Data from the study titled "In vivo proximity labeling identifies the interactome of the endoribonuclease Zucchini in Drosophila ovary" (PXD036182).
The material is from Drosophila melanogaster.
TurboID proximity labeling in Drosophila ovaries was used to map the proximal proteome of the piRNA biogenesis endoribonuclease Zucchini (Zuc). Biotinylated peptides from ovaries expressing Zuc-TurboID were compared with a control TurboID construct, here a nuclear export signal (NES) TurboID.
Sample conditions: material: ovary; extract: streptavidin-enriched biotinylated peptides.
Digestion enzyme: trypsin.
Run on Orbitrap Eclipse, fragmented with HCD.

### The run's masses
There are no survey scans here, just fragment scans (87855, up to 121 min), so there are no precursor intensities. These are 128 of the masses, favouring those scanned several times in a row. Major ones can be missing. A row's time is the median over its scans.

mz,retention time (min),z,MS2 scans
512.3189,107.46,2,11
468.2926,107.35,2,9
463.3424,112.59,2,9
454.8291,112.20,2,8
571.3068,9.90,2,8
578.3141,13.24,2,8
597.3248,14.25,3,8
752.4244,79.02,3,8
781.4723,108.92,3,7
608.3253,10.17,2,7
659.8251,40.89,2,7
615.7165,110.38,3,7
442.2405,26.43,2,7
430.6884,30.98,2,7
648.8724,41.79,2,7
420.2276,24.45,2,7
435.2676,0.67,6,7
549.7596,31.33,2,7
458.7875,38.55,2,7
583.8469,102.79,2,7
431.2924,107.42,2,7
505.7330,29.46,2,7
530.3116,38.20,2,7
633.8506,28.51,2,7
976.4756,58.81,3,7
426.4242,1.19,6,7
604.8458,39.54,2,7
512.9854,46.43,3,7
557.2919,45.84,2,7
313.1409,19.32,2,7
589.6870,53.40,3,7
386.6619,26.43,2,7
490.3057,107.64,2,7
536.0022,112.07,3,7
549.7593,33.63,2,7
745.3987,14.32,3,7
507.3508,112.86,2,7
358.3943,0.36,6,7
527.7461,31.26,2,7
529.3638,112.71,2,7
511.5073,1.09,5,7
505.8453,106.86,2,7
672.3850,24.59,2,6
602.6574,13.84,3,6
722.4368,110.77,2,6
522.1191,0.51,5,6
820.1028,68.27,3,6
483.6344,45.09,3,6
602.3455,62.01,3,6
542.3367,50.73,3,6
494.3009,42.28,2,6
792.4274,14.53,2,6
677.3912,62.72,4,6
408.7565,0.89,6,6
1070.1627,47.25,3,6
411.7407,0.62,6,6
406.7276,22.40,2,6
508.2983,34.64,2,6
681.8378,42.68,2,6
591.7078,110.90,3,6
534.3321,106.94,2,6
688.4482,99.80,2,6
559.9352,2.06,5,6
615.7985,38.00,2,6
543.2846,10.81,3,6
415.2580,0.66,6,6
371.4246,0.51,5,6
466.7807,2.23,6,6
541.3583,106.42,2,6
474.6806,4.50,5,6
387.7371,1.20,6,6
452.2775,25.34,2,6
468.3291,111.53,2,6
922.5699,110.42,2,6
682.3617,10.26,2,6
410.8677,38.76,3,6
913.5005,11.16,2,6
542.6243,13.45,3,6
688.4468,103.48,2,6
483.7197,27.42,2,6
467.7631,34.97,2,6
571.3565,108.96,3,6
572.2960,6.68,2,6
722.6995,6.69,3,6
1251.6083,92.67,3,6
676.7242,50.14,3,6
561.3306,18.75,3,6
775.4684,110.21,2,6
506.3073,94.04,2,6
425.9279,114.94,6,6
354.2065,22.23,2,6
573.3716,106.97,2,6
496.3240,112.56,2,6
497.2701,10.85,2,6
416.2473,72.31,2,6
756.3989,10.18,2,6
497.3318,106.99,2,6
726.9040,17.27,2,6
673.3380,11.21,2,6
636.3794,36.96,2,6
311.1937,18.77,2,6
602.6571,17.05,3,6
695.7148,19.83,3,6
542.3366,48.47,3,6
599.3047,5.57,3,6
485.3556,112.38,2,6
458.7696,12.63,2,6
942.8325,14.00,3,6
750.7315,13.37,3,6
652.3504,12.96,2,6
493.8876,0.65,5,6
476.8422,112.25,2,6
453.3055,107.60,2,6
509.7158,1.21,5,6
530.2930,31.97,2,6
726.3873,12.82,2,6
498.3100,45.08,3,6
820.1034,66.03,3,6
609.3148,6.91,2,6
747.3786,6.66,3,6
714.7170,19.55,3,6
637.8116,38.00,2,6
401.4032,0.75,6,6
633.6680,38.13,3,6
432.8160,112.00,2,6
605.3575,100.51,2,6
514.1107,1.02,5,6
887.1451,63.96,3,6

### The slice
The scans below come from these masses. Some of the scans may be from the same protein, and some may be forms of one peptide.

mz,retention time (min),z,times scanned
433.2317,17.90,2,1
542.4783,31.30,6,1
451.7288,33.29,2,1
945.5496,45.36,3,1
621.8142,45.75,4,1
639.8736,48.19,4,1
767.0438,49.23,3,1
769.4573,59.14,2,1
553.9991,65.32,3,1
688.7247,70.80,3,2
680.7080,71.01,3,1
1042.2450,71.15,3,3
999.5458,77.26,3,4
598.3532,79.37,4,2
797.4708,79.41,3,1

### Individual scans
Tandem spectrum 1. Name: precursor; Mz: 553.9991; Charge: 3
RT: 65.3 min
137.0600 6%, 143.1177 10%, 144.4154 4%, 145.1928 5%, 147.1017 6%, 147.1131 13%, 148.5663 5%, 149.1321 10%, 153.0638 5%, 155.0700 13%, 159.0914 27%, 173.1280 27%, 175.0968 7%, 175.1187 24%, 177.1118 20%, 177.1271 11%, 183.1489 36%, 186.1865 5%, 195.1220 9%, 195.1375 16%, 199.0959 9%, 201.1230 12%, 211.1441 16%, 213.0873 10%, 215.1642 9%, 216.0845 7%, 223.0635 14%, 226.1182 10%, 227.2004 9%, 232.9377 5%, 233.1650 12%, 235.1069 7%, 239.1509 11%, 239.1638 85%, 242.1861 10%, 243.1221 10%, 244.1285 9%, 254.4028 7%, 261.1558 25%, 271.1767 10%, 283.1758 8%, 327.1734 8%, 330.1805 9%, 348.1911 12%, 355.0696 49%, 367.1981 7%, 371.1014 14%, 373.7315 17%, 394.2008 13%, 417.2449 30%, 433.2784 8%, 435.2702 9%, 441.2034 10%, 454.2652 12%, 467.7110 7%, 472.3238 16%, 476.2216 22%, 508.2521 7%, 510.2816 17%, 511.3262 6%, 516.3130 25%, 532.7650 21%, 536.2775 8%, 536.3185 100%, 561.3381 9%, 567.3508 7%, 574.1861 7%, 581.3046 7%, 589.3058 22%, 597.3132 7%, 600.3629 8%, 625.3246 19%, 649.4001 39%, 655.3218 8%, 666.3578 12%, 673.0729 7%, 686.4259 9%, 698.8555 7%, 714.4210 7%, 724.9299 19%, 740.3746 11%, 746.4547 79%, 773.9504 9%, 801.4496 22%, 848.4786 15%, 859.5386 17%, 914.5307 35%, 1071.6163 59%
Fragment annotation: 175.1187 y1+ +R, 435.2702 y3+ +FL, 536.3185 y4+ +T, 649.4001 y5+ +I, 746.4547 y6+ +P, 373.7315 y6++, 859.5386 y7+ +I, 1071.6163 y9+ +PD, 600.3629 y10++ +K, 773.9504 y13++ +SFI, 201.1230 b2+ +LS, 348.1911 b3+ +F, 686.4259 b6+ +IKP, 801.4496 b7+ +D, 914.5307 b8+ +I, 271.1767 y2-NH3+, 330.1805 b3-H2O+, 173.1280 a2+, 454.2652 int. IKPD
Peptide call: LSFIKPDIPITFLR (prob. 99%)
From: Karyopherin alpha 3 (Kap-alpha3, O76522)

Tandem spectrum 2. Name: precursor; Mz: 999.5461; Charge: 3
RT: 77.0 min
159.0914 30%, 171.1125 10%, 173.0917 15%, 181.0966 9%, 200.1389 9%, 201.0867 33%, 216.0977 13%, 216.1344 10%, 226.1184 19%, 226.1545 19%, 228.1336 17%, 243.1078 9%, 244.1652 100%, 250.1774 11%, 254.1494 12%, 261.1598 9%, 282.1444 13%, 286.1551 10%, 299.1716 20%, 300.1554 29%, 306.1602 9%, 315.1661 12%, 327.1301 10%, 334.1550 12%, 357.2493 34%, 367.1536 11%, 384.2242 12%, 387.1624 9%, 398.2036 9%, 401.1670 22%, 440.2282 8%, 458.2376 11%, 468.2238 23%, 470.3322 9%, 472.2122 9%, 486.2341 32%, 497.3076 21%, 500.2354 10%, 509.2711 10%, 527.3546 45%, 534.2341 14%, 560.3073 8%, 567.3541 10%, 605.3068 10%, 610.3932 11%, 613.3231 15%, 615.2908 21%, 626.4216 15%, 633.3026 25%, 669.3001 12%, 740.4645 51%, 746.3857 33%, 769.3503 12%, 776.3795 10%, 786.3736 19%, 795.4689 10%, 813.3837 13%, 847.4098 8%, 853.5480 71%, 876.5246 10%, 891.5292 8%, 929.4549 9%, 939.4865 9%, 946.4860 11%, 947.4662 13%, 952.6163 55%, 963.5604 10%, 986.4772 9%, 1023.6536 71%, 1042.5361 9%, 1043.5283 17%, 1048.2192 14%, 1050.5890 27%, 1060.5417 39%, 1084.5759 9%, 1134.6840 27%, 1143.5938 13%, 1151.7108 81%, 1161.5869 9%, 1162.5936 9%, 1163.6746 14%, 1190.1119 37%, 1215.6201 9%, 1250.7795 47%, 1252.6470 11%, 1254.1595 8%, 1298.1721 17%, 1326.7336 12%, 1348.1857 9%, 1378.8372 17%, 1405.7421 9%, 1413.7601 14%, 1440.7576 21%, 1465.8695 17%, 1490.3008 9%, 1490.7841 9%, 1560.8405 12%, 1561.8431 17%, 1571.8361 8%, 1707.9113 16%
Fragment annotation: 244.1652 y2+ +PK, 357.2493 y3+ +L, 470.3322 y4+ +L, 527.3546 y5+ +G, 626.4216 y6+ +V, 740.4645 y7+ +N, 853.5480 y8+ +I, 952.6163 y9+ +V, 1023.6536 y10+ +A, 1151.7108 y11+ +Q, 1250.7795 y12+ +V, 1378.8372 y13+ +Q, 1465.8695 y14+ +S, 201.0867 b2+ +EA, 300.1554 b3+ +V, 486.2341 b4+ +W, 633.3026 b5+ +F, 746.3857 b6+ +L, 947.4662 b8+ +SN, 1060.5417 b9+ +I, 1161.5869 b10+ +T, 226.1545 y2-H2O+, 1134.6840 y11-NH3+, 282.1444 b3-H2O+, 468.2238 b4-H2O+, 615.2908 b5-H2O+, 929.4549 b8-H2O+, 1042.5361 b9-H2O+, 173.0917 a2+, 458.2376 a4+, 605.3068 a5+, 171.1125 int. AV, 200.1389 int. NI-CO, 216.0977 int. QS, 228.1336 int. NI, 243.1078 int. NQ, 261.1598 int. FL, 286.1551 int. VW, 299.1716 int. VQA, 306.1602 int. WF-CO, 315.1661 int. LSN, 334.1550 int. WF, 384.2242 int. INVG, 387.1624 int. GNQS, 159.0914 imm(W), 1162.5936 b10+ isotope
Peptide call: EAVWFLSNITAGNQSQVQAVINVGLLPK (prob. 99%)
From: Karyopherin alpha 3 (Kap-alpha3, O76522)

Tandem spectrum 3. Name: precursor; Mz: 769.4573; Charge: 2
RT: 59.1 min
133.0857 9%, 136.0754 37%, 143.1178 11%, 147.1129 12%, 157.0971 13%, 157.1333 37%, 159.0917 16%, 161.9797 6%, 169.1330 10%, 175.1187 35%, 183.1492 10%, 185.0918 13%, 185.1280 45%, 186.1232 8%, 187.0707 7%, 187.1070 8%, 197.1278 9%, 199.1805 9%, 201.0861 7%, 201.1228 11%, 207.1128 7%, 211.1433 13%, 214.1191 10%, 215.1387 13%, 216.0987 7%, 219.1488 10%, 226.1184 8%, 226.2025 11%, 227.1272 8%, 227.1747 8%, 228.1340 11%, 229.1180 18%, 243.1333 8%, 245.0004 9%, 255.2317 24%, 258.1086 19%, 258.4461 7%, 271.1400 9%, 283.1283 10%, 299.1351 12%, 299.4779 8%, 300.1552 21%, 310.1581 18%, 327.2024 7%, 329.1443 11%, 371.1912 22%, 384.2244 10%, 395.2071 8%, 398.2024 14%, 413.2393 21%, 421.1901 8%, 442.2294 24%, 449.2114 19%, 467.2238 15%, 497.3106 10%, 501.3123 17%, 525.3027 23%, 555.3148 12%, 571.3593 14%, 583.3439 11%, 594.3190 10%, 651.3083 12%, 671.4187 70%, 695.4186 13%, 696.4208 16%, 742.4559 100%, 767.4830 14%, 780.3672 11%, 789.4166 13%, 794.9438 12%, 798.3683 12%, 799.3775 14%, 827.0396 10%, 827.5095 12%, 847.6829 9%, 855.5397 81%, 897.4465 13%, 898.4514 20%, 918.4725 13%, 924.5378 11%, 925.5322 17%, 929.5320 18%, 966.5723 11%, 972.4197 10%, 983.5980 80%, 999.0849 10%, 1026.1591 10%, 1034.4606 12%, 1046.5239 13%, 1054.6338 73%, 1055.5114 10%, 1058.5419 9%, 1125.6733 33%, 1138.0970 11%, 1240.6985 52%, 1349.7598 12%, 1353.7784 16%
Fragment annotation: 175.1187 y1+ +R, 501.3123 y4+ +NVL, 671.4187 y6+ +GL, 742.4559 y7+ +A, 855.5397 y8+ +I, 983.5980 y9+ +Q, 1054.6338 y10+ +A, 1125.6733 y11+ +A, 1240.6985 y12+ +D, 1353.7784 y13+ +L, 185.1280 b2+ +AL, 413.2393 b4+ +LD, 555.3148 b6+ +AA, 966.5723 y9-NH3+, 157.1333 a2+, 186.1232 int. NV-CO, 187.0707 int. DA, 199.1805 int. LL-CO, 201.1228 int. LD-CO, 214.1191 int. NV, 227.1747 int. LL, 228.1340 int. LN, 229.1180 int. LD, 258.1086 int. DAA, 271.1400 int. AAQ, 300.1552 int. LDA, 327.2024 int. LNV, 371.1912 int. LDAA, 384.2244 int. AAQI
Peptide call: ALLDAAQIAGLNVLR (prob. 99%)
From: Hsc70Cb, isoform G (Hsp110, M9MSL3)

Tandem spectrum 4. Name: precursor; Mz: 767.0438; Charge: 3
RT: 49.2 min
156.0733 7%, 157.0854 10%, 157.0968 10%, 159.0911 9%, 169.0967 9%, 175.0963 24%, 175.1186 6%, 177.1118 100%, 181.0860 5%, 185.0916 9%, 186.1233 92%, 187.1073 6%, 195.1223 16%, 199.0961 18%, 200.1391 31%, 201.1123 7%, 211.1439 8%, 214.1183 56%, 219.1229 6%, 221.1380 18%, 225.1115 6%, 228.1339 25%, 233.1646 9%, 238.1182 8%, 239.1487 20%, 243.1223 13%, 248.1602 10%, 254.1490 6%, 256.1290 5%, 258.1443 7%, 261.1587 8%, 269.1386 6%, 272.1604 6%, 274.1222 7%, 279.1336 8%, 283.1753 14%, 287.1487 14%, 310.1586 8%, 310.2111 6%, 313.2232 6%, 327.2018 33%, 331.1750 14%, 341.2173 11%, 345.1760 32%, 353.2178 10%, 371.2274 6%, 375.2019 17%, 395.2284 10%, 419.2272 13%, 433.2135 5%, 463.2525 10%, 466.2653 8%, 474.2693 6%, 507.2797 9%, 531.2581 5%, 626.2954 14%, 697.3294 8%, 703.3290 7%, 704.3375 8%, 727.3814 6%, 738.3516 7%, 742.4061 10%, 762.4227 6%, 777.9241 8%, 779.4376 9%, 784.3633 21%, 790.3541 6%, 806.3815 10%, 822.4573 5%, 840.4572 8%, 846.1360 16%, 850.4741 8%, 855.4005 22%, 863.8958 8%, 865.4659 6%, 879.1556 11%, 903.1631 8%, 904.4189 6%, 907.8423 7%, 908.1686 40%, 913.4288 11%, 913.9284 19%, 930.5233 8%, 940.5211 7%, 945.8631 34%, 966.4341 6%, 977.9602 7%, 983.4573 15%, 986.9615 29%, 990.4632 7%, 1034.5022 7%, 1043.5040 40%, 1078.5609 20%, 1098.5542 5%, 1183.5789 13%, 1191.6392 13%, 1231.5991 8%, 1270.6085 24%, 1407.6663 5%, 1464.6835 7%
Fragment annotation: 248.1602 y2+ +TK, 395.2284 y3+ +F, 466.2653 y4+ +A, 626.2954 y5+ +C(cam), 697.3294 y6+ +A, 784.3633 y7+ +S, 855.4005 y8+ +A, 983.4573 y9+ +Q, 1183.5789 y11+ +SL, 1270.6085 y12+ +S, 1407.6663 y13+ +H, 704.3375 y13++, 1464.6835 y14+ +G, 806.3815 y15++ +F, 863.8958 y16++ +D, 913.4288 y17++ +V, 986.9615 y18++ +F, 1043.5040 y19++ +I, 214.1183 b2+ +NV, 327.2018 b3+ +I, 474.2693 b4+ +F, 966.4341 y9-NH3+, 904.4189 y17-H2O++, 977.9602 y18-H2O++, 1034.5022 y19-H2O++, 186.1233 a2+, 913.9284 y17++ isotope
Peptide call: NVIFVDFGHSSLQASAC(cam)AFTK (prob. 99%)
From: Hsc70Cb, isoform G (Hsp110, M9MSL3)

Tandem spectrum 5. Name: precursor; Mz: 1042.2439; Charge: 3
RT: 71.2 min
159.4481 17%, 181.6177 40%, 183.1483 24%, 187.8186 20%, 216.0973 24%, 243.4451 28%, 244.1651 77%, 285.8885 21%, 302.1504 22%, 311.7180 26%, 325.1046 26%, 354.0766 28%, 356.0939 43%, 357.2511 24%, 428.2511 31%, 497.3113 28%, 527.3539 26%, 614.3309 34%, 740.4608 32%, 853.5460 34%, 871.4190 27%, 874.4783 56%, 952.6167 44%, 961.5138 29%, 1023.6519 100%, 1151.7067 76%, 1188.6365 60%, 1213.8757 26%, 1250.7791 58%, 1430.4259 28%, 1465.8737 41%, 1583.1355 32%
Compared with scan 2, this peptide measures about 128.09 Da heavier. The peaks in common include that scan's y5+, y7+, y8+, y9+, y10+, y11+, y12+ and y14+. Moved by the same mass: that scan's b3+ to 428.2511 (b4+ here), b4+ to 614.3309 (b5+ here), b6+ to 874.4783 (b7+ here), b9+ to 1188.6365 (b10+ here).
Fragment annotation: 244.1651 y2+ +PK, 357.2511 y3+ +L, 527.3539 y5+ +GL, 740.4608 y7+ +NV, 853.5460 y8+ +I, 952.6167 y9+ +V, 1023.6519 y10+ +A, 1151.7067 y11+ +Q, 1250.7791 y12+ +V, 1465.8737 y14+ +SQ, 428.2511 b4+, 614.3309 b5+ +W, 874.4783 b7+ +FL, 961.5138 b8+ +S, 1188.6365 b10+ +NI, 216.0973 int. QS
Peptide call: KEAVWFLSNITAGNQSQVQAVINVGLLPK (prob. 99%)
From: Karyopherin alpha 3 (Kap-alpha3, O76522)

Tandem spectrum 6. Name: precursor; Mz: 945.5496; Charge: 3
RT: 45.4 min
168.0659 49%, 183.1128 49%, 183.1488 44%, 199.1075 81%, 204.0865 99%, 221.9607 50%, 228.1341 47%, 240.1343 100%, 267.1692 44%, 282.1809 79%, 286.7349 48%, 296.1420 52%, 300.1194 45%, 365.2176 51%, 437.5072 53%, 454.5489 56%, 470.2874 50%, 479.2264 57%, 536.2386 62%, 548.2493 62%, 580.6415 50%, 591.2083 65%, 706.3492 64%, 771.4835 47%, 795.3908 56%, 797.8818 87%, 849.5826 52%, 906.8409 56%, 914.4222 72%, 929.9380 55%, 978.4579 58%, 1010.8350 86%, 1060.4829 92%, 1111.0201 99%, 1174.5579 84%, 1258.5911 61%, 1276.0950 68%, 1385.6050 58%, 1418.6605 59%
Fragment annotation: nothing assigned
Peptide call: unidentified

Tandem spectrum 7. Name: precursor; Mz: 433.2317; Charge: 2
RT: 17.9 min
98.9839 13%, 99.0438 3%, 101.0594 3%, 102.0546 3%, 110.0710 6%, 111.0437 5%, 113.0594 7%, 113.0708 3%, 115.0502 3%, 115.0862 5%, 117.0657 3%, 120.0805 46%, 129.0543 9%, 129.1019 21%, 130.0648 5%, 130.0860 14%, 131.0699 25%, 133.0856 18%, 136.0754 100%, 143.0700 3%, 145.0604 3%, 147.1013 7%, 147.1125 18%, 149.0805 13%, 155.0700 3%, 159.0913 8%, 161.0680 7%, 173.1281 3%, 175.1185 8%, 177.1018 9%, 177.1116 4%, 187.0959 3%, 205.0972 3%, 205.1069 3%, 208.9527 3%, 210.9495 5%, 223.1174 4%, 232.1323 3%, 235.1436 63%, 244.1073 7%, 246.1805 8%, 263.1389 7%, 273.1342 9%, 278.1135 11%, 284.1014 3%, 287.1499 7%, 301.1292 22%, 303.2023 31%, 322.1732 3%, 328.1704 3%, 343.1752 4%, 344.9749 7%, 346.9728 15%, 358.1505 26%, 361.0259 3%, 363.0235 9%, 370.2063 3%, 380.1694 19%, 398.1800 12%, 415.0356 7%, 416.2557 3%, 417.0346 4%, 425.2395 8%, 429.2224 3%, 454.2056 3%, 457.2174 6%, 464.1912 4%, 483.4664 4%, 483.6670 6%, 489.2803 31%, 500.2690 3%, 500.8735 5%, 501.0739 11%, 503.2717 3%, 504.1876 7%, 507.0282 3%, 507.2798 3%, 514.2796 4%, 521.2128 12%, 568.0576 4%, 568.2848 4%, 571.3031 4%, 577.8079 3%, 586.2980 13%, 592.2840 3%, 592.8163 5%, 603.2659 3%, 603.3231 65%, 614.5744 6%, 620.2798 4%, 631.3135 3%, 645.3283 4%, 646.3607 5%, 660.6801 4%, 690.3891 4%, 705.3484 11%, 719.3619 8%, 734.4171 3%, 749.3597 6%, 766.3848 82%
Fragment annotation: 147.1125 y1+ +K, 246.1805 y2+ +V, 303.2023 y3+ +G, 489.2803 y4+ +W, 603.3231 y5+ +N, 766.3848 y6+ +Y, 263.1389 b2+ +VY, 620.2798 b5+ +NWG, 129.1019 y1-H2O+, 130.0860 y1-NH3+, 586.2980 y5-NH3+, 749.3597 y6-NH3+, 235.1436 a2+, 592.2840 a5+, 244.1073 int. WG, 273.1342 int. NW-CO, 278.1135 int. YN, 301.1292 int. NW, 343.1752 int. WGV, 358.1505 int. NWG, 457.2174 int. NWGV, 464.1912 int. YNW, 521.2128 int. YNWG, 136.0754 imm(Y), 159.0913 imm(W)
Peptide call: VYNWGVK (prob. 99%)
From: Prefoldin subunit 3 (mgr, Q9VGP6)

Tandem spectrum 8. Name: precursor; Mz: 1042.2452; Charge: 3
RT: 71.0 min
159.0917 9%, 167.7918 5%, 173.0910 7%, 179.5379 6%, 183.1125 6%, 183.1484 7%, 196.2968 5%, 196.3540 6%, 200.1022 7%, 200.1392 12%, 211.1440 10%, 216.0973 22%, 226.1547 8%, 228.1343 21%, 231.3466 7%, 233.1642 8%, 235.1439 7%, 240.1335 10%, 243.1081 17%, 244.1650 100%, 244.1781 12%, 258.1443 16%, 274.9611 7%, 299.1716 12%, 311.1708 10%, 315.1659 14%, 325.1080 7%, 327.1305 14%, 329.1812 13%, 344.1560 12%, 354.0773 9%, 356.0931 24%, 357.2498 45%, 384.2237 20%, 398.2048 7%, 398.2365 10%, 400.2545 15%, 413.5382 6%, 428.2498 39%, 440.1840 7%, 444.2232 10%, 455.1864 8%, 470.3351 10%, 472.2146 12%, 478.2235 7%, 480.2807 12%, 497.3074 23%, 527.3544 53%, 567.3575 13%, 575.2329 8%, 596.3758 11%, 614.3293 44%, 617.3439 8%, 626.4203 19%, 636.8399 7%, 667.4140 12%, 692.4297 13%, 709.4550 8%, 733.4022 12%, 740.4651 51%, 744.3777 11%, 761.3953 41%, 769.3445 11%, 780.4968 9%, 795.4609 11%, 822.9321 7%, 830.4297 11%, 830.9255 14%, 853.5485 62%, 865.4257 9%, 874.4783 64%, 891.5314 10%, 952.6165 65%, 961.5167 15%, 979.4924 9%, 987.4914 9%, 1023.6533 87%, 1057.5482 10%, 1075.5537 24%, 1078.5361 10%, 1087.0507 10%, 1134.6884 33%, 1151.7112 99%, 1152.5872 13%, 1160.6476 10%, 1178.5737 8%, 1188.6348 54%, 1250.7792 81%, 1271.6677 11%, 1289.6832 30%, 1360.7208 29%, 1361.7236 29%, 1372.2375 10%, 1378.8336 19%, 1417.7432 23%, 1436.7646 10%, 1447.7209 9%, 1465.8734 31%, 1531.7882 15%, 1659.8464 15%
The same precursor as scan 5 and at about the same time. Recurring here: that scan's y5+, y7+, y8+, y9+, y10+, y11+, y12+ and y14+.
Fragment annotation: 244.1650 y2+ +PK, 357.2498 y3+ +L, 470.3351 y4+ +L, 527.3544 y5+ +G, 626.4203 y6+ +V, 740.4651 y7+ +N, 853.5485 y8+ +I, 952.6165 y9+ +V, 1023.6533 y10+ +A, 1151.7112 y11+ +Q, 1250.7792 y12+ +V, 1378.8336 y13+ +Q, 1465.8734 y14+ +S, 258.1443 b2+ +KE, 329.1812 b3+ +A, 428.2498 b4+ +V, 614.3293 b5+ +W, 761.3953 b6+ +F, 874.4783 b7+ +L, 961.5167 b8+ +S, 1075.5537 b9+ +N, 1188.6348 b10+ +I, 1289.6832 b11+ +T, 1360.7208 b12+ +A, 1417.7432 b13+ +G, 1531.7882 b14+ +N, 1659.8464 b15+ +Q, 830.4297 b15++, 1087.0507 b20++, 226.1547 y2-H2O+, 1134.6884 y11-NH3+, 240.1335 b2-H2O+, 311.1708 b3-H2O+, 1057.5482 b9-H2O+, 1271.6677 b11-H2O+, 865.4257 b16-NH3++, 1078.5361 b20-NH3++, 400.2545 a4+, 733.4022 a6+, 1160.6476 a10+, 173.0910 int. TA, 183.1484 int. LP-CO, 200.1022 int. QA, 200.1392 int. NI-CO, 211.1440 int. LP, 216.0973 int. QS, 228.1343 int. NI, 243.1081 int. NQ, 299.1716 int. VQA, 315.1659 int. LSN, 344.1560 int. QSQ, 384.2237 int. INVG, 398.2365 int. VQAV, 159.0917 imm(W), 830.9255 b15++ isotope, 1361.7236 b12+ isotope
Peptide call: KEAVWFLSNITAGNQSQVQAVINVGLLPK (prob. 99%)
From: Karyopherin alpha 3 (Kap-alpha3, O76522)

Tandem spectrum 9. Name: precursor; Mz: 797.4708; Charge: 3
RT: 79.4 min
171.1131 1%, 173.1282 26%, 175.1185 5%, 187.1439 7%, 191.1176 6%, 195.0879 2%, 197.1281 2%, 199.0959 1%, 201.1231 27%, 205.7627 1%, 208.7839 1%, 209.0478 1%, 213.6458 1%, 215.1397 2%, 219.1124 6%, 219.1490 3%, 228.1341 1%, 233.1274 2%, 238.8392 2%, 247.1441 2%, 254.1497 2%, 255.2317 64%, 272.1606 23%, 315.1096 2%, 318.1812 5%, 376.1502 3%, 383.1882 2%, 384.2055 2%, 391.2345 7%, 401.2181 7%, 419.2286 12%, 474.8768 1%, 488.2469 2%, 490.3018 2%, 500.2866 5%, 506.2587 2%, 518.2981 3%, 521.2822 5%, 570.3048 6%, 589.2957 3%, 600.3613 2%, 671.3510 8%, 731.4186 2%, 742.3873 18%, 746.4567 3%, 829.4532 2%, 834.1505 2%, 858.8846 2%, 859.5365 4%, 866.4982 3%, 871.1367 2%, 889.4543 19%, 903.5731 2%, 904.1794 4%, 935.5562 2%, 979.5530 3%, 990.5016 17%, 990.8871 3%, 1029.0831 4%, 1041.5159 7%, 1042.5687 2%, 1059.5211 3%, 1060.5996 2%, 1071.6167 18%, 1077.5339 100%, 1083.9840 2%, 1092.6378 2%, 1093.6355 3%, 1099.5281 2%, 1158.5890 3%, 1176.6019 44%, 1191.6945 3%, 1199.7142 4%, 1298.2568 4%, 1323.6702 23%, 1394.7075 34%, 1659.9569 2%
Relative to scan 1, this peptide measures about 730.42 Da heavier. Recurring here: that scan's y1+, y6+, y7+, y9+ and y10++.
Fragment annotation: 175.1185 y1+ +R, 746.4567 y6+, 859.5365 y7+ +I, 1071.6167 y9+ +PD, 1199.7142 y10+ +K, 600.3613 y10++, 1659.9569 y14+, 935.5562 y16++ +PL, 195.0879 b2+ +HG, 521.2822 b5+ +VVQ, 731.4186 b7+ +PL, 1191.6945 b11+, 1060.5996 b10-H2O+
Peptide call: HGVVQPLLSFIKPDIPITFLR (prob. 90%)
From: Karyopherin alpha 3 (Kap-alpha3, O76522)
Likely also present: TVAFVSTFATFFTR [z=2] - 201.1231 b2+, 272.1606 b3+, 419.2286 b4+, 518.2981 b5+, 570.3048 y4+, 671.3510 y5+, 742.3873 y6+, 889.4543 y7+, 990.5016 y8+, 1077.5339 y9+, 1176.6019 y10+, 1323.6702 y11+, 1394.7075 y12+

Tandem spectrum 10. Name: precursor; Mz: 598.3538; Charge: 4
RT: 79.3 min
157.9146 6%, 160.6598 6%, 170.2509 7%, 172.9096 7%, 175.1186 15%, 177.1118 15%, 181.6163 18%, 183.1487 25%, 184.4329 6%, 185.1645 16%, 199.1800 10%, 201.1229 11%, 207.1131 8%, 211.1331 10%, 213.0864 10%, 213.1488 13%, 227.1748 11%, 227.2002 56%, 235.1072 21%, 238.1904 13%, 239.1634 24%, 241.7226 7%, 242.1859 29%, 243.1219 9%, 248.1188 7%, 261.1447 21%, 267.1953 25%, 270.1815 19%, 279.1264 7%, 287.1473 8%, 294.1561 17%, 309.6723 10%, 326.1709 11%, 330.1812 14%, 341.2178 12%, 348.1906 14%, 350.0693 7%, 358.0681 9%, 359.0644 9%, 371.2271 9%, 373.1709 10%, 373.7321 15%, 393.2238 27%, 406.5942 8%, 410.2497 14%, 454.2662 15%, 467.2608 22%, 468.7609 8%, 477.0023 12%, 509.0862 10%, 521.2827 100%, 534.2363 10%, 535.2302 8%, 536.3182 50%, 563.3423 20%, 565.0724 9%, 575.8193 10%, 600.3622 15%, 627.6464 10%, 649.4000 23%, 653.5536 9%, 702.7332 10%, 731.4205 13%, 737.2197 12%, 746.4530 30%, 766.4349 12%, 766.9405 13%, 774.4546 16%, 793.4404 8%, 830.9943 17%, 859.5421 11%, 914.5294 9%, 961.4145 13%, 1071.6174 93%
The same neutral mass as scan 9, at another charge and at about the same time. The peaks in common include that scan's b5+, b7+, y1+, y6+, y7+, y9+ and y10++.
Fragment annotation: 175.1186 y1+ +R, 536.3182 y4+ +TFL, 649.4000 y5+ +I, 746.4530 y6+ +P, 373.7321 y6++, 859.5421 y7+ +I, 1071.6174 y9+ +PD, 600.3622 y10++ +K, 294.1561 b3+ +HGV, 393.2238 b4+ +V, 521.2827 b5+ +Q, 261.1447 b5++, 309.6723 b6++ +P, 731.4205 b7+ +L, 766.4349 b14++, 326.1709 int. PDI, 330.1812 int. LSF-H2O, 348.1906 int. LSF, 454.2662 int. IKPD, 766.9405 b14++ isotope
Peptide call: HGVVQPLLSFIKPDIPITFLR (prob. 99%)
From: Karyopherin alpha 3 (Kap-alpha3, O76522)

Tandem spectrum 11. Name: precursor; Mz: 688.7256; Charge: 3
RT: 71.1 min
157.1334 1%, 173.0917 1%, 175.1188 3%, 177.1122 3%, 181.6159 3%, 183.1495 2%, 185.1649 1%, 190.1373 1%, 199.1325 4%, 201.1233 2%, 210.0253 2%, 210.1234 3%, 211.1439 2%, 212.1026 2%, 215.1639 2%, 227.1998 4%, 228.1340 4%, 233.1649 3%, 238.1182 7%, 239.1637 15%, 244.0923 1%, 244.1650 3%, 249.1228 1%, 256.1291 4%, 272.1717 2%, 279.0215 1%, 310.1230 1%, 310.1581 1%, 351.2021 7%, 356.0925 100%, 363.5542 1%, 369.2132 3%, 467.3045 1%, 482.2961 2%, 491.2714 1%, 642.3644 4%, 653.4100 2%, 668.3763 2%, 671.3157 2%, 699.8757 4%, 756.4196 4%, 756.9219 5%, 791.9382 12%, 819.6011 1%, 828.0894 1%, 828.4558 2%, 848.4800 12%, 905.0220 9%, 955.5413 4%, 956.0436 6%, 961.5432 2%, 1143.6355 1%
Fragment annotation: 175.1188 y1+ +R, 642.3644 y12++, 699.8757 y13++ +D, 756.4196 y14++ +L, 791.9382 y15++ +A, 848.4800 y16++ +I, 905.0220 y17++ +L, 955.5413 y18++ +T, 256.1291 b2+ +(cam)-PT, 369.2132 b3+ +L, 482.2961 b4+ +I, 238.1182 b2-H2O+, 351.2021 b3-H2O+, 228.1340 a2+, 756.9219 y14++ isotope, 956.0436 y18++ isotope
Peptide call: (cam)-PTLIALDASLSMLRPVPGR (prob. 35%)
From: Integrator complex subunit 14 (IntS14, Q9VPY0), if the peptide is right

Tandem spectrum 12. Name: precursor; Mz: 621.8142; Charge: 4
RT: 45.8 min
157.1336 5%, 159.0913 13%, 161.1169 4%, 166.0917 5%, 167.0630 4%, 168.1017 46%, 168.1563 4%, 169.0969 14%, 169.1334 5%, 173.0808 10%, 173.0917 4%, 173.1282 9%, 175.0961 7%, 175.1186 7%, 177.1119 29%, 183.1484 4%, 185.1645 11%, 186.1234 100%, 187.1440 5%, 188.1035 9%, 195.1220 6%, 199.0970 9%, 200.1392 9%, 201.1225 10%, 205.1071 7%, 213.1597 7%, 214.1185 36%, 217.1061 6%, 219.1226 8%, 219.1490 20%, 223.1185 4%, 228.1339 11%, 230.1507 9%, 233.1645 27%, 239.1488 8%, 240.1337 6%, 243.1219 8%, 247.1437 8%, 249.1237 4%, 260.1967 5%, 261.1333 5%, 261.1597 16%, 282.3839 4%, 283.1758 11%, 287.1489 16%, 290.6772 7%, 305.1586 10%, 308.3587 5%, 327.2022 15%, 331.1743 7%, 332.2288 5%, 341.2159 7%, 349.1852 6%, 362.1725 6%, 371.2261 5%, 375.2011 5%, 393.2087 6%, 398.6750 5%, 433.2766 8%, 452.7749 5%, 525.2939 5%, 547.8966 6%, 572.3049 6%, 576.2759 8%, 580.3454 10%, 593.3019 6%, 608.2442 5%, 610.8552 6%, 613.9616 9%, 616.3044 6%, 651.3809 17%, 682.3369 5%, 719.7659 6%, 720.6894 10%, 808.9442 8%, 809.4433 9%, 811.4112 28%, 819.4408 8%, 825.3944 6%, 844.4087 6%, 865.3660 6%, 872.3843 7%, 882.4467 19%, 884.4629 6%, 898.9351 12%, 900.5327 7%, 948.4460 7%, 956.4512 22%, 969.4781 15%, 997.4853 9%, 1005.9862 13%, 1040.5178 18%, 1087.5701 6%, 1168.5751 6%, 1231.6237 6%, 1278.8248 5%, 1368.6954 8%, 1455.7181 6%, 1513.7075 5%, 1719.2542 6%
Against scan 4, this peptide measures about 185.12 Da heavier. The peaks in common include scan 4's b2+ and b3+. Shifted by that mass: scan 4's y2+ to 433.2766 (y4+ here), y3+ to 580.3454 (y5+ here), y4+ to 651.3809 (y6+ here), y5+ to 811.4112 (y7+ here), y6+ to 882.4467 (y8+ here).
Fragment annotation: 332.2288 y3+ +KGK, 433.2766 y4+ +T, 580.3454 y5+ +F, 290.6772 y5++, 651.3809 y6+ +A, 811.4112 y7+ +C(cam), 882.4467 y8+ +A, 969.4781 y9+ +S, 1040.5178 y10+ +A, 1168.5751 y11+ +Q, 1368.6954 y13+ +SL, 1455.7181 y14+ +S, 898.9351 y17++ +FGH, 956.4512 y18++ +D, 1005.9862 y19++ +V, 593.3019 y22++++ +VIF, 214.1185 b2+ +NV, 327.2022 b3+ +I, 576.2759 y11-NH3++, 186.1234 a2+, 362.1725 int. FVD
Peptide call: NVIFVDFGHSSLQASAC(cam)AFTKGK (prob. 99%)
From: Hsc70Cb, isoform G (Hsp110, M9MSL3)

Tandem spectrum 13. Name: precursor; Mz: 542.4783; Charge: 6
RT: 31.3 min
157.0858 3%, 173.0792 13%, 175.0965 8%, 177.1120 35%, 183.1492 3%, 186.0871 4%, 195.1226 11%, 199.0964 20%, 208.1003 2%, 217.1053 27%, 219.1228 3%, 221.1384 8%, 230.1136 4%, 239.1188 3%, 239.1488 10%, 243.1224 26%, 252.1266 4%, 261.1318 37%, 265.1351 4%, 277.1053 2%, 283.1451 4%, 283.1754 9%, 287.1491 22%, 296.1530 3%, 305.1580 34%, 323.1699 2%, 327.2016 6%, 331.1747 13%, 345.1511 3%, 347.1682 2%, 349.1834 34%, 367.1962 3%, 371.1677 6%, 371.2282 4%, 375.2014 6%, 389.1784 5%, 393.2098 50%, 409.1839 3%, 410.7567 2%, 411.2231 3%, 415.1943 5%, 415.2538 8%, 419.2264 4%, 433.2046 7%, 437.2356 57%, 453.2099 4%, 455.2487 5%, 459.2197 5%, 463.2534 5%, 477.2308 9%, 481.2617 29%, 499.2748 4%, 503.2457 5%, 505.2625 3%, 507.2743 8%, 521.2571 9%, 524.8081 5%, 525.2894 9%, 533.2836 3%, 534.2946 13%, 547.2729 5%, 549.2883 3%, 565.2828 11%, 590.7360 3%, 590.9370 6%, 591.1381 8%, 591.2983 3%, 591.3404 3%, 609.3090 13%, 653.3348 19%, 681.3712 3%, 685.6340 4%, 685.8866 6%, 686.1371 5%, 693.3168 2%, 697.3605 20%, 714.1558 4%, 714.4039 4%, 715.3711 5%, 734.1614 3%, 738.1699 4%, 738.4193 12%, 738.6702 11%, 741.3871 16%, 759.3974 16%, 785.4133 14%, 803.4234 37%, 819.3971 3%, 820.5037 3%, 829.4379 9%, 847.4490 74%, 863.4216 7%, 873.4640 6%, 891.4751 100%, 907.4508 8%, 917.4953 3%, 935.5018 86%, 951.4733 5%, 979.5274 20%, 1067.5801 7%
Fragment annotation: nothing assigned
Peptide call: no reliable match

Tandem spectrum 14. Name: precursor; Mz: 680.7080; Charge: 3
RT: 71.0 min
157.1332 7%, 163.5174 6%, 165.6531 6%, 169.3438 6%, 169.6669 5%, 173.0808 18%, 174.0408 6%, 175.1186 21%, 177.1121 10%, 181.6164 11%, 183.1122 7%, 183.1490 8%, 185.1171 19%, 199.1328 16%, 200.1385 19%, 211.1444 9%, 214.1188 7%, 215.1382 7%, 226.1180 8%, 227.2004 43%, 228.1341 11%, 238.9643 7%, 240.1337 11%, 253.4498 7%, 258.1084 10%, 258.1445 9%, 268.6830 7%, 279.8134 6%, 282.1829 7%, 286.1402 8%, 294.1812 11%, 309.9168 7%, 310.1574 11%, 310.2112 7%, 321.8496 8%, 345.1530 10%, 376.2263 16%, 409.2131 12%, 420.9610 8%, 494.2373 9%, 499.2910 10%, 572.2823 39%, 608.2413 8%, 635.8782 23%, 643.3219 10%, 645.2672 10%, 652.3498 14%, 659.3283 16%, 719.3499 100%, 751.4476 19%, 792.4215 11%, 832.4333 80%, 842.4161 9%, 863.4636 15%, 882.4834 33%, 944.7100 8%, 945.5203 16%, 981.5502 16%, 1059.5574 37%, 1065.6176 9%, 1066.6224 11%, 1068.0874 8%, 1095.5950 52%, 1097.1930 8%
Fragment annotation: 175.1186 y1+ +R, 572.2823 y4+ +YYA, 719.3499 y5+ +F, 832.4333 y6+ +L, 945.5203 y7+ +I, 1059.5574 y8+ +N, 751.4476 b7+, 376.2263 b7++, 882.4834 b8+ +M, 981.5502 b9+ +V, 1095.5950 b10+ +N, 211.1444 b4-NH3++, 200.1385 int. VQ-CO, 214.1188 int. VN, 228.1341 int. VQ, 310.2112 int. PLV
Peptide call: KPLVQNAMVNILFYYAR (prob. 99%)
From: GH10459p (TBC1D5, Q9VFX6)

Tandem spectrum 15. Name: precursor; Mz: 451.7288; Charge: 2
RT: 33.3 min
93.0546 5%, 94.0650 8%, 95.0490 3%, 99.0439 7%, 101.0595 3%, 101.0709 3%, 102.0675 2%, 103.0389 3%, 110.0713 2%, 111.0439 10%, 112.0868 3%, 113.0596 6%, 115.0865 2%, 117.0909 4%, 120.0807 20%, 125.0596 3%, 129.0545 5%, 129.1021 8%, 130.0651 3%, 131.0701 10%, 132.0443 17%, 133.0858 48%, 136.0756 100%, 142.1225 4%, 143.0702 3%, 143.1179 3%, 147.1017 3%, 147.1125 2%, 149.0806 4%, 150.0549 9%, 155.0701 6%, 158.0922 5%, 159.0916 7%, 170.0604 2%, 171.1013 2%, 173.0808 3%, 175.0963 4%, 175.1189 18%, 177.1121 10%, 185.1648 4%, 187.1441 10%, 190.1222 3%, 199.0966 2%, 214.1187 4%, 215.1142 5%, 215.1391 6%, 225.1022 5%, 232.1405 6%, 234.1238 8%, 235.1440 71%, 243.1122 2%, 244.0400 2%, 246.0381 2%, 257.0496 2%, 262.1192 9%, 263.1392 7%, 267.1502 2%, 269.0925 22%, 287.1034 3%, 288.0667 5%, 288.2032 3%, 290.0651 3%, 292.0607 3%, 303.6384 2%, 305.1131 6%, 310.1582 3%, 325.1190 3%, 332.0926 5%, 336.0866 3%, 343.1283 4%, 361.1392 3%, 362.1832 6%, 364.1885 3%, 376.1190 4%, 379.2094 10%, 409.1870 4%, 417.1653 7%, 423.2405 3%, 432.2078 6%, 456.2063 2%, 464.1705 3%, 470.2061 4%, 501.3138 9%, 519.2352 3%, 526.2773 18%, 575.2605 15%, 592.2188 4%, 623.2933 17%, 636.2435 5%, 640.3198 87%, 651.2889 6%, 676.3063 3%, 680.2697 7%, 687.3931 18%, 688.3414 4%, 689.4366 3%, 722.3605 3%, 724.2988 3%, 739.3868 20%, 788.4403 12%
Fragment annotation: 175.1189 y1+ +R, 232.1405 y2+ +G, 379.2094 y3+ +F, 526.2773 y4+ +F, 640.3198 y5+ +N, 739.3868 y6+ +V, 263.1392 b2+ +YV, 158.0922 y1-NH3+, 215.1142 y2-NH3+, 362.1832 y3-NH3+, 623.2933 y5-NH3+, 722.3605 y6-NH3+, 235.1440 a2+, 214.1187 int. VN, 234.1238 int. NF-CO, 262.1192 int. NF, 409.1870 int. NFF, 112.0868 imm(R-NH3), 120.0807 imm(F), 136.0756 imm(Y)
Peptide call: YVNFFGR (prob. 99%)
From: GH12965p (Dmel\CG11127, Q7JRM5)

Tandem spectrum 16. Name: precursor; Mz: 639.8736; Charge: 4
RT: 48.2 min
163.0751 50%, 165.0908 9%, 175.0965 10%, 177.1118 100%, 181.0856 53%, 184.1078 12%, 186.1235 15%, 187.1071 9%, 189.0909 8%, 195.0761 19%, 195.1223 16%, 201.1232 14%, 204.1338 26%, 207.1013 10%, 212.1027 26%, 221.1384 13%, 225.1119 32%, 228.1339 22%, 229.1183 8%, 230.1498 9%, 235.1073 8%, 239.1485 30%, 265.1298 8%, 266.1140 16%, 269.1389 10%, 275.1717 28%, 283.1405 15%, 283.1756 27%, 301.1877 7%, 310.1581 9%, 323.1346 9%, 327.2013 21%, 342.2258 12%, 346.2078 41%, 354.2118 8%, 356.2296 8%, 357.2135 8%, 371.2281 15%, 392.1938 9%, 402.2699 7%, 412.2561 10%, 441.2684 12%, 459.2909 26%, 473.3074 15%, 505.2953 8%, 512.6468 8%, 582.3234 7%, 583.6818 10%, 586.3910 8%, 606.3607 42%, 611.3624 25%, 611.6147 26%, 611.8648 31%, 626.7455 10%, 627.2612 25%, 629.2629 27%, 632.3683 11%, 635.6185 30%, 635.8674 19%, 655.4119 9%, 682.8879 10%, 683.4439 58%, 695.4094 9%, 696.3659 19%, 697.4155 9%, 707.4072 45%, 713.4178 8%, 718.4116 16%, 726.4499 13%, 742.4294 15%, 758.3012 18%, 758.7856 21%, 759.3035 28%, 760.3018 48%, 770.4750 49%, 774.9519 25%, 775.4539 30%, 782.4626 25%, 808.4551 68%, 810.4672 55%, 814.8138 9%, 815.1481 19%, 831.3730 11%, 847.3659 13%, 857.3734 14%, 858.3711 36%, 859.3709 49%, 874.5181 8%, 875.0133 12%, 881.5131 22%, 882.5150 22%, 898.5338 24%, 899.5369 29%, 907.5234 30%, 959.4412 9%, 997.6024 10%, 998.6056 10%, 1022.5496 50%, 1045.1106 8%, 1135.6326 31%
Fragment annotation: 204.1338 y2+ +GK, 275.1717 y3+ +A, 346.2078 y4+ +A, 459.2909 y5+ +I, 230.1498 y5++, 606.3607 y6+ +F, 707.4072 y7+ +T, 808.4551 y8+ +T, 907.5234 y9+ +V, 1022.5496 y10+ +D, 1135.6326 y11+ +L, 632.3683 y12++ +K, 682.8879 y13++ +T, 718.4116 y14++ +A, 774.9519 y15++ +L, 810.4672 y16++ +A, 874.5181 y17++ +K, 1045.1106 y20++ +VEL, 758.7856 y22+++ +GK, 782.4626 y23+++ +A, 814.8138 y24+++ +P, 611.3624 y24++++, 212.1027 b2+ +NP, 283.1405 b3+ +A, 696.3659 b7+, 875.0133 b17++, 583.6818 b17+++, 186.1235 y2-H2O+, 187.1071 y2-NH3+, 195.0761 b2-NH3+, 265.1298 b3-H2O+, 266.1140 b3-NH3+, 323.1346 b4-NH3+, 184.1078 a2+, 635.6185 prec-NH3++++, 283.1756 int. ATK-H2O, 301.1877 int. ATK, 354.2118 int. PAGK, 356.2296 int. AGKV, 357.2135 int. KVE, 371.2281 int. ELK, 582.3234 int. PAGKVE, 611.6147 y24++++ isotope, 611.8648 y24++++ 2nd isotope, 635.8674 prec-NH3++++ isotope, 775.4539 y15++ isotope, 815.1481 y24+++ isotope
Peptide call: NPAGKVELKALATKLDVTTFIAAGK (prob. 99%)
From: Cystathionine beta-synthase (Cbs, Q9VRD9)

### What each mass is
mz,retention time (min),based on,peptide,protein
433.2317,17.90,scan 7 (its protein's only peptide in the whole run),VYNWGVK,mgr (rests on one peptide)
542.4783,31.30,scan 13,unknown,-
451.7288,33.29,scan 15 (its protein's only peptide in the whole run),YVNFFGR,GH12965p (Q7JRM5) (rests on one peptide)
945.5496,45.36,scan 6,unknown,-
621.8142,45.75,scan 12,NVIFVDFGHSSLQASAC(cam)AFTKGK,Hsp110
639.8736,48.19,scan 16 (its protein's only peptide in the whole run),NPAGKVELKALATKLDVTTFIAAGK,Cbs (rests on one peptide)
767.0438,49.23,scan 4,NVIFVDFGHSSLQASAC(cam)AFTK,Hsp110
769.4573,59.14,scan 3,ALLDAAQIAGLNVLR,Hsp110
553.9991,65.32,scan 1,LSFIKPDIPITFLR,Kap-alpha3
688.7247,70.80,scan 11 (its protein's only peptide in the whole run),(cam)-PTLIALDASLSMLRPVPGR (only a guess),"IntS14, if the peptide is right (rests on one peptide)"
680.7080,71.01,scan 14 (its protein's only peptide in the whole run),KPLVQNAMVNILFYYAR,TBC1D5 (rests on one peptide)
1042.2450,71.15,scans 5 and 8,KEAVWFLSNITAGNQSQVQAVINVGLLPK,Kap-alpha3
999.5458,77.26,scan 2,EAVWFLSNITAGNQSQVQAVINVGLLPK,Kap-alpha3
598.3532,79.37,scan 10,HGVVQPLLSFIKPDIPITFLR,Kap-alpha3
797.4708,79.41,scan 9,HGVVQPLLSFIKPDIPITFLR,Kap-alpha3

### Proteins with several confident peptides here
- Scans 1, 2, 5, 8, 9 and 10: 4 peptides of Karyopherin alpha 3 (Kap-alpha3, O76522). These scans cover residues 193-213 and 339-367 of its 514 residues.
- Scans 3, 4 and 12: 3 peptides of Hsc70Cb, isoform G (Hsp110, M9MSL3). These scans cover residues 155-169 and 195-217 of its 836 residues.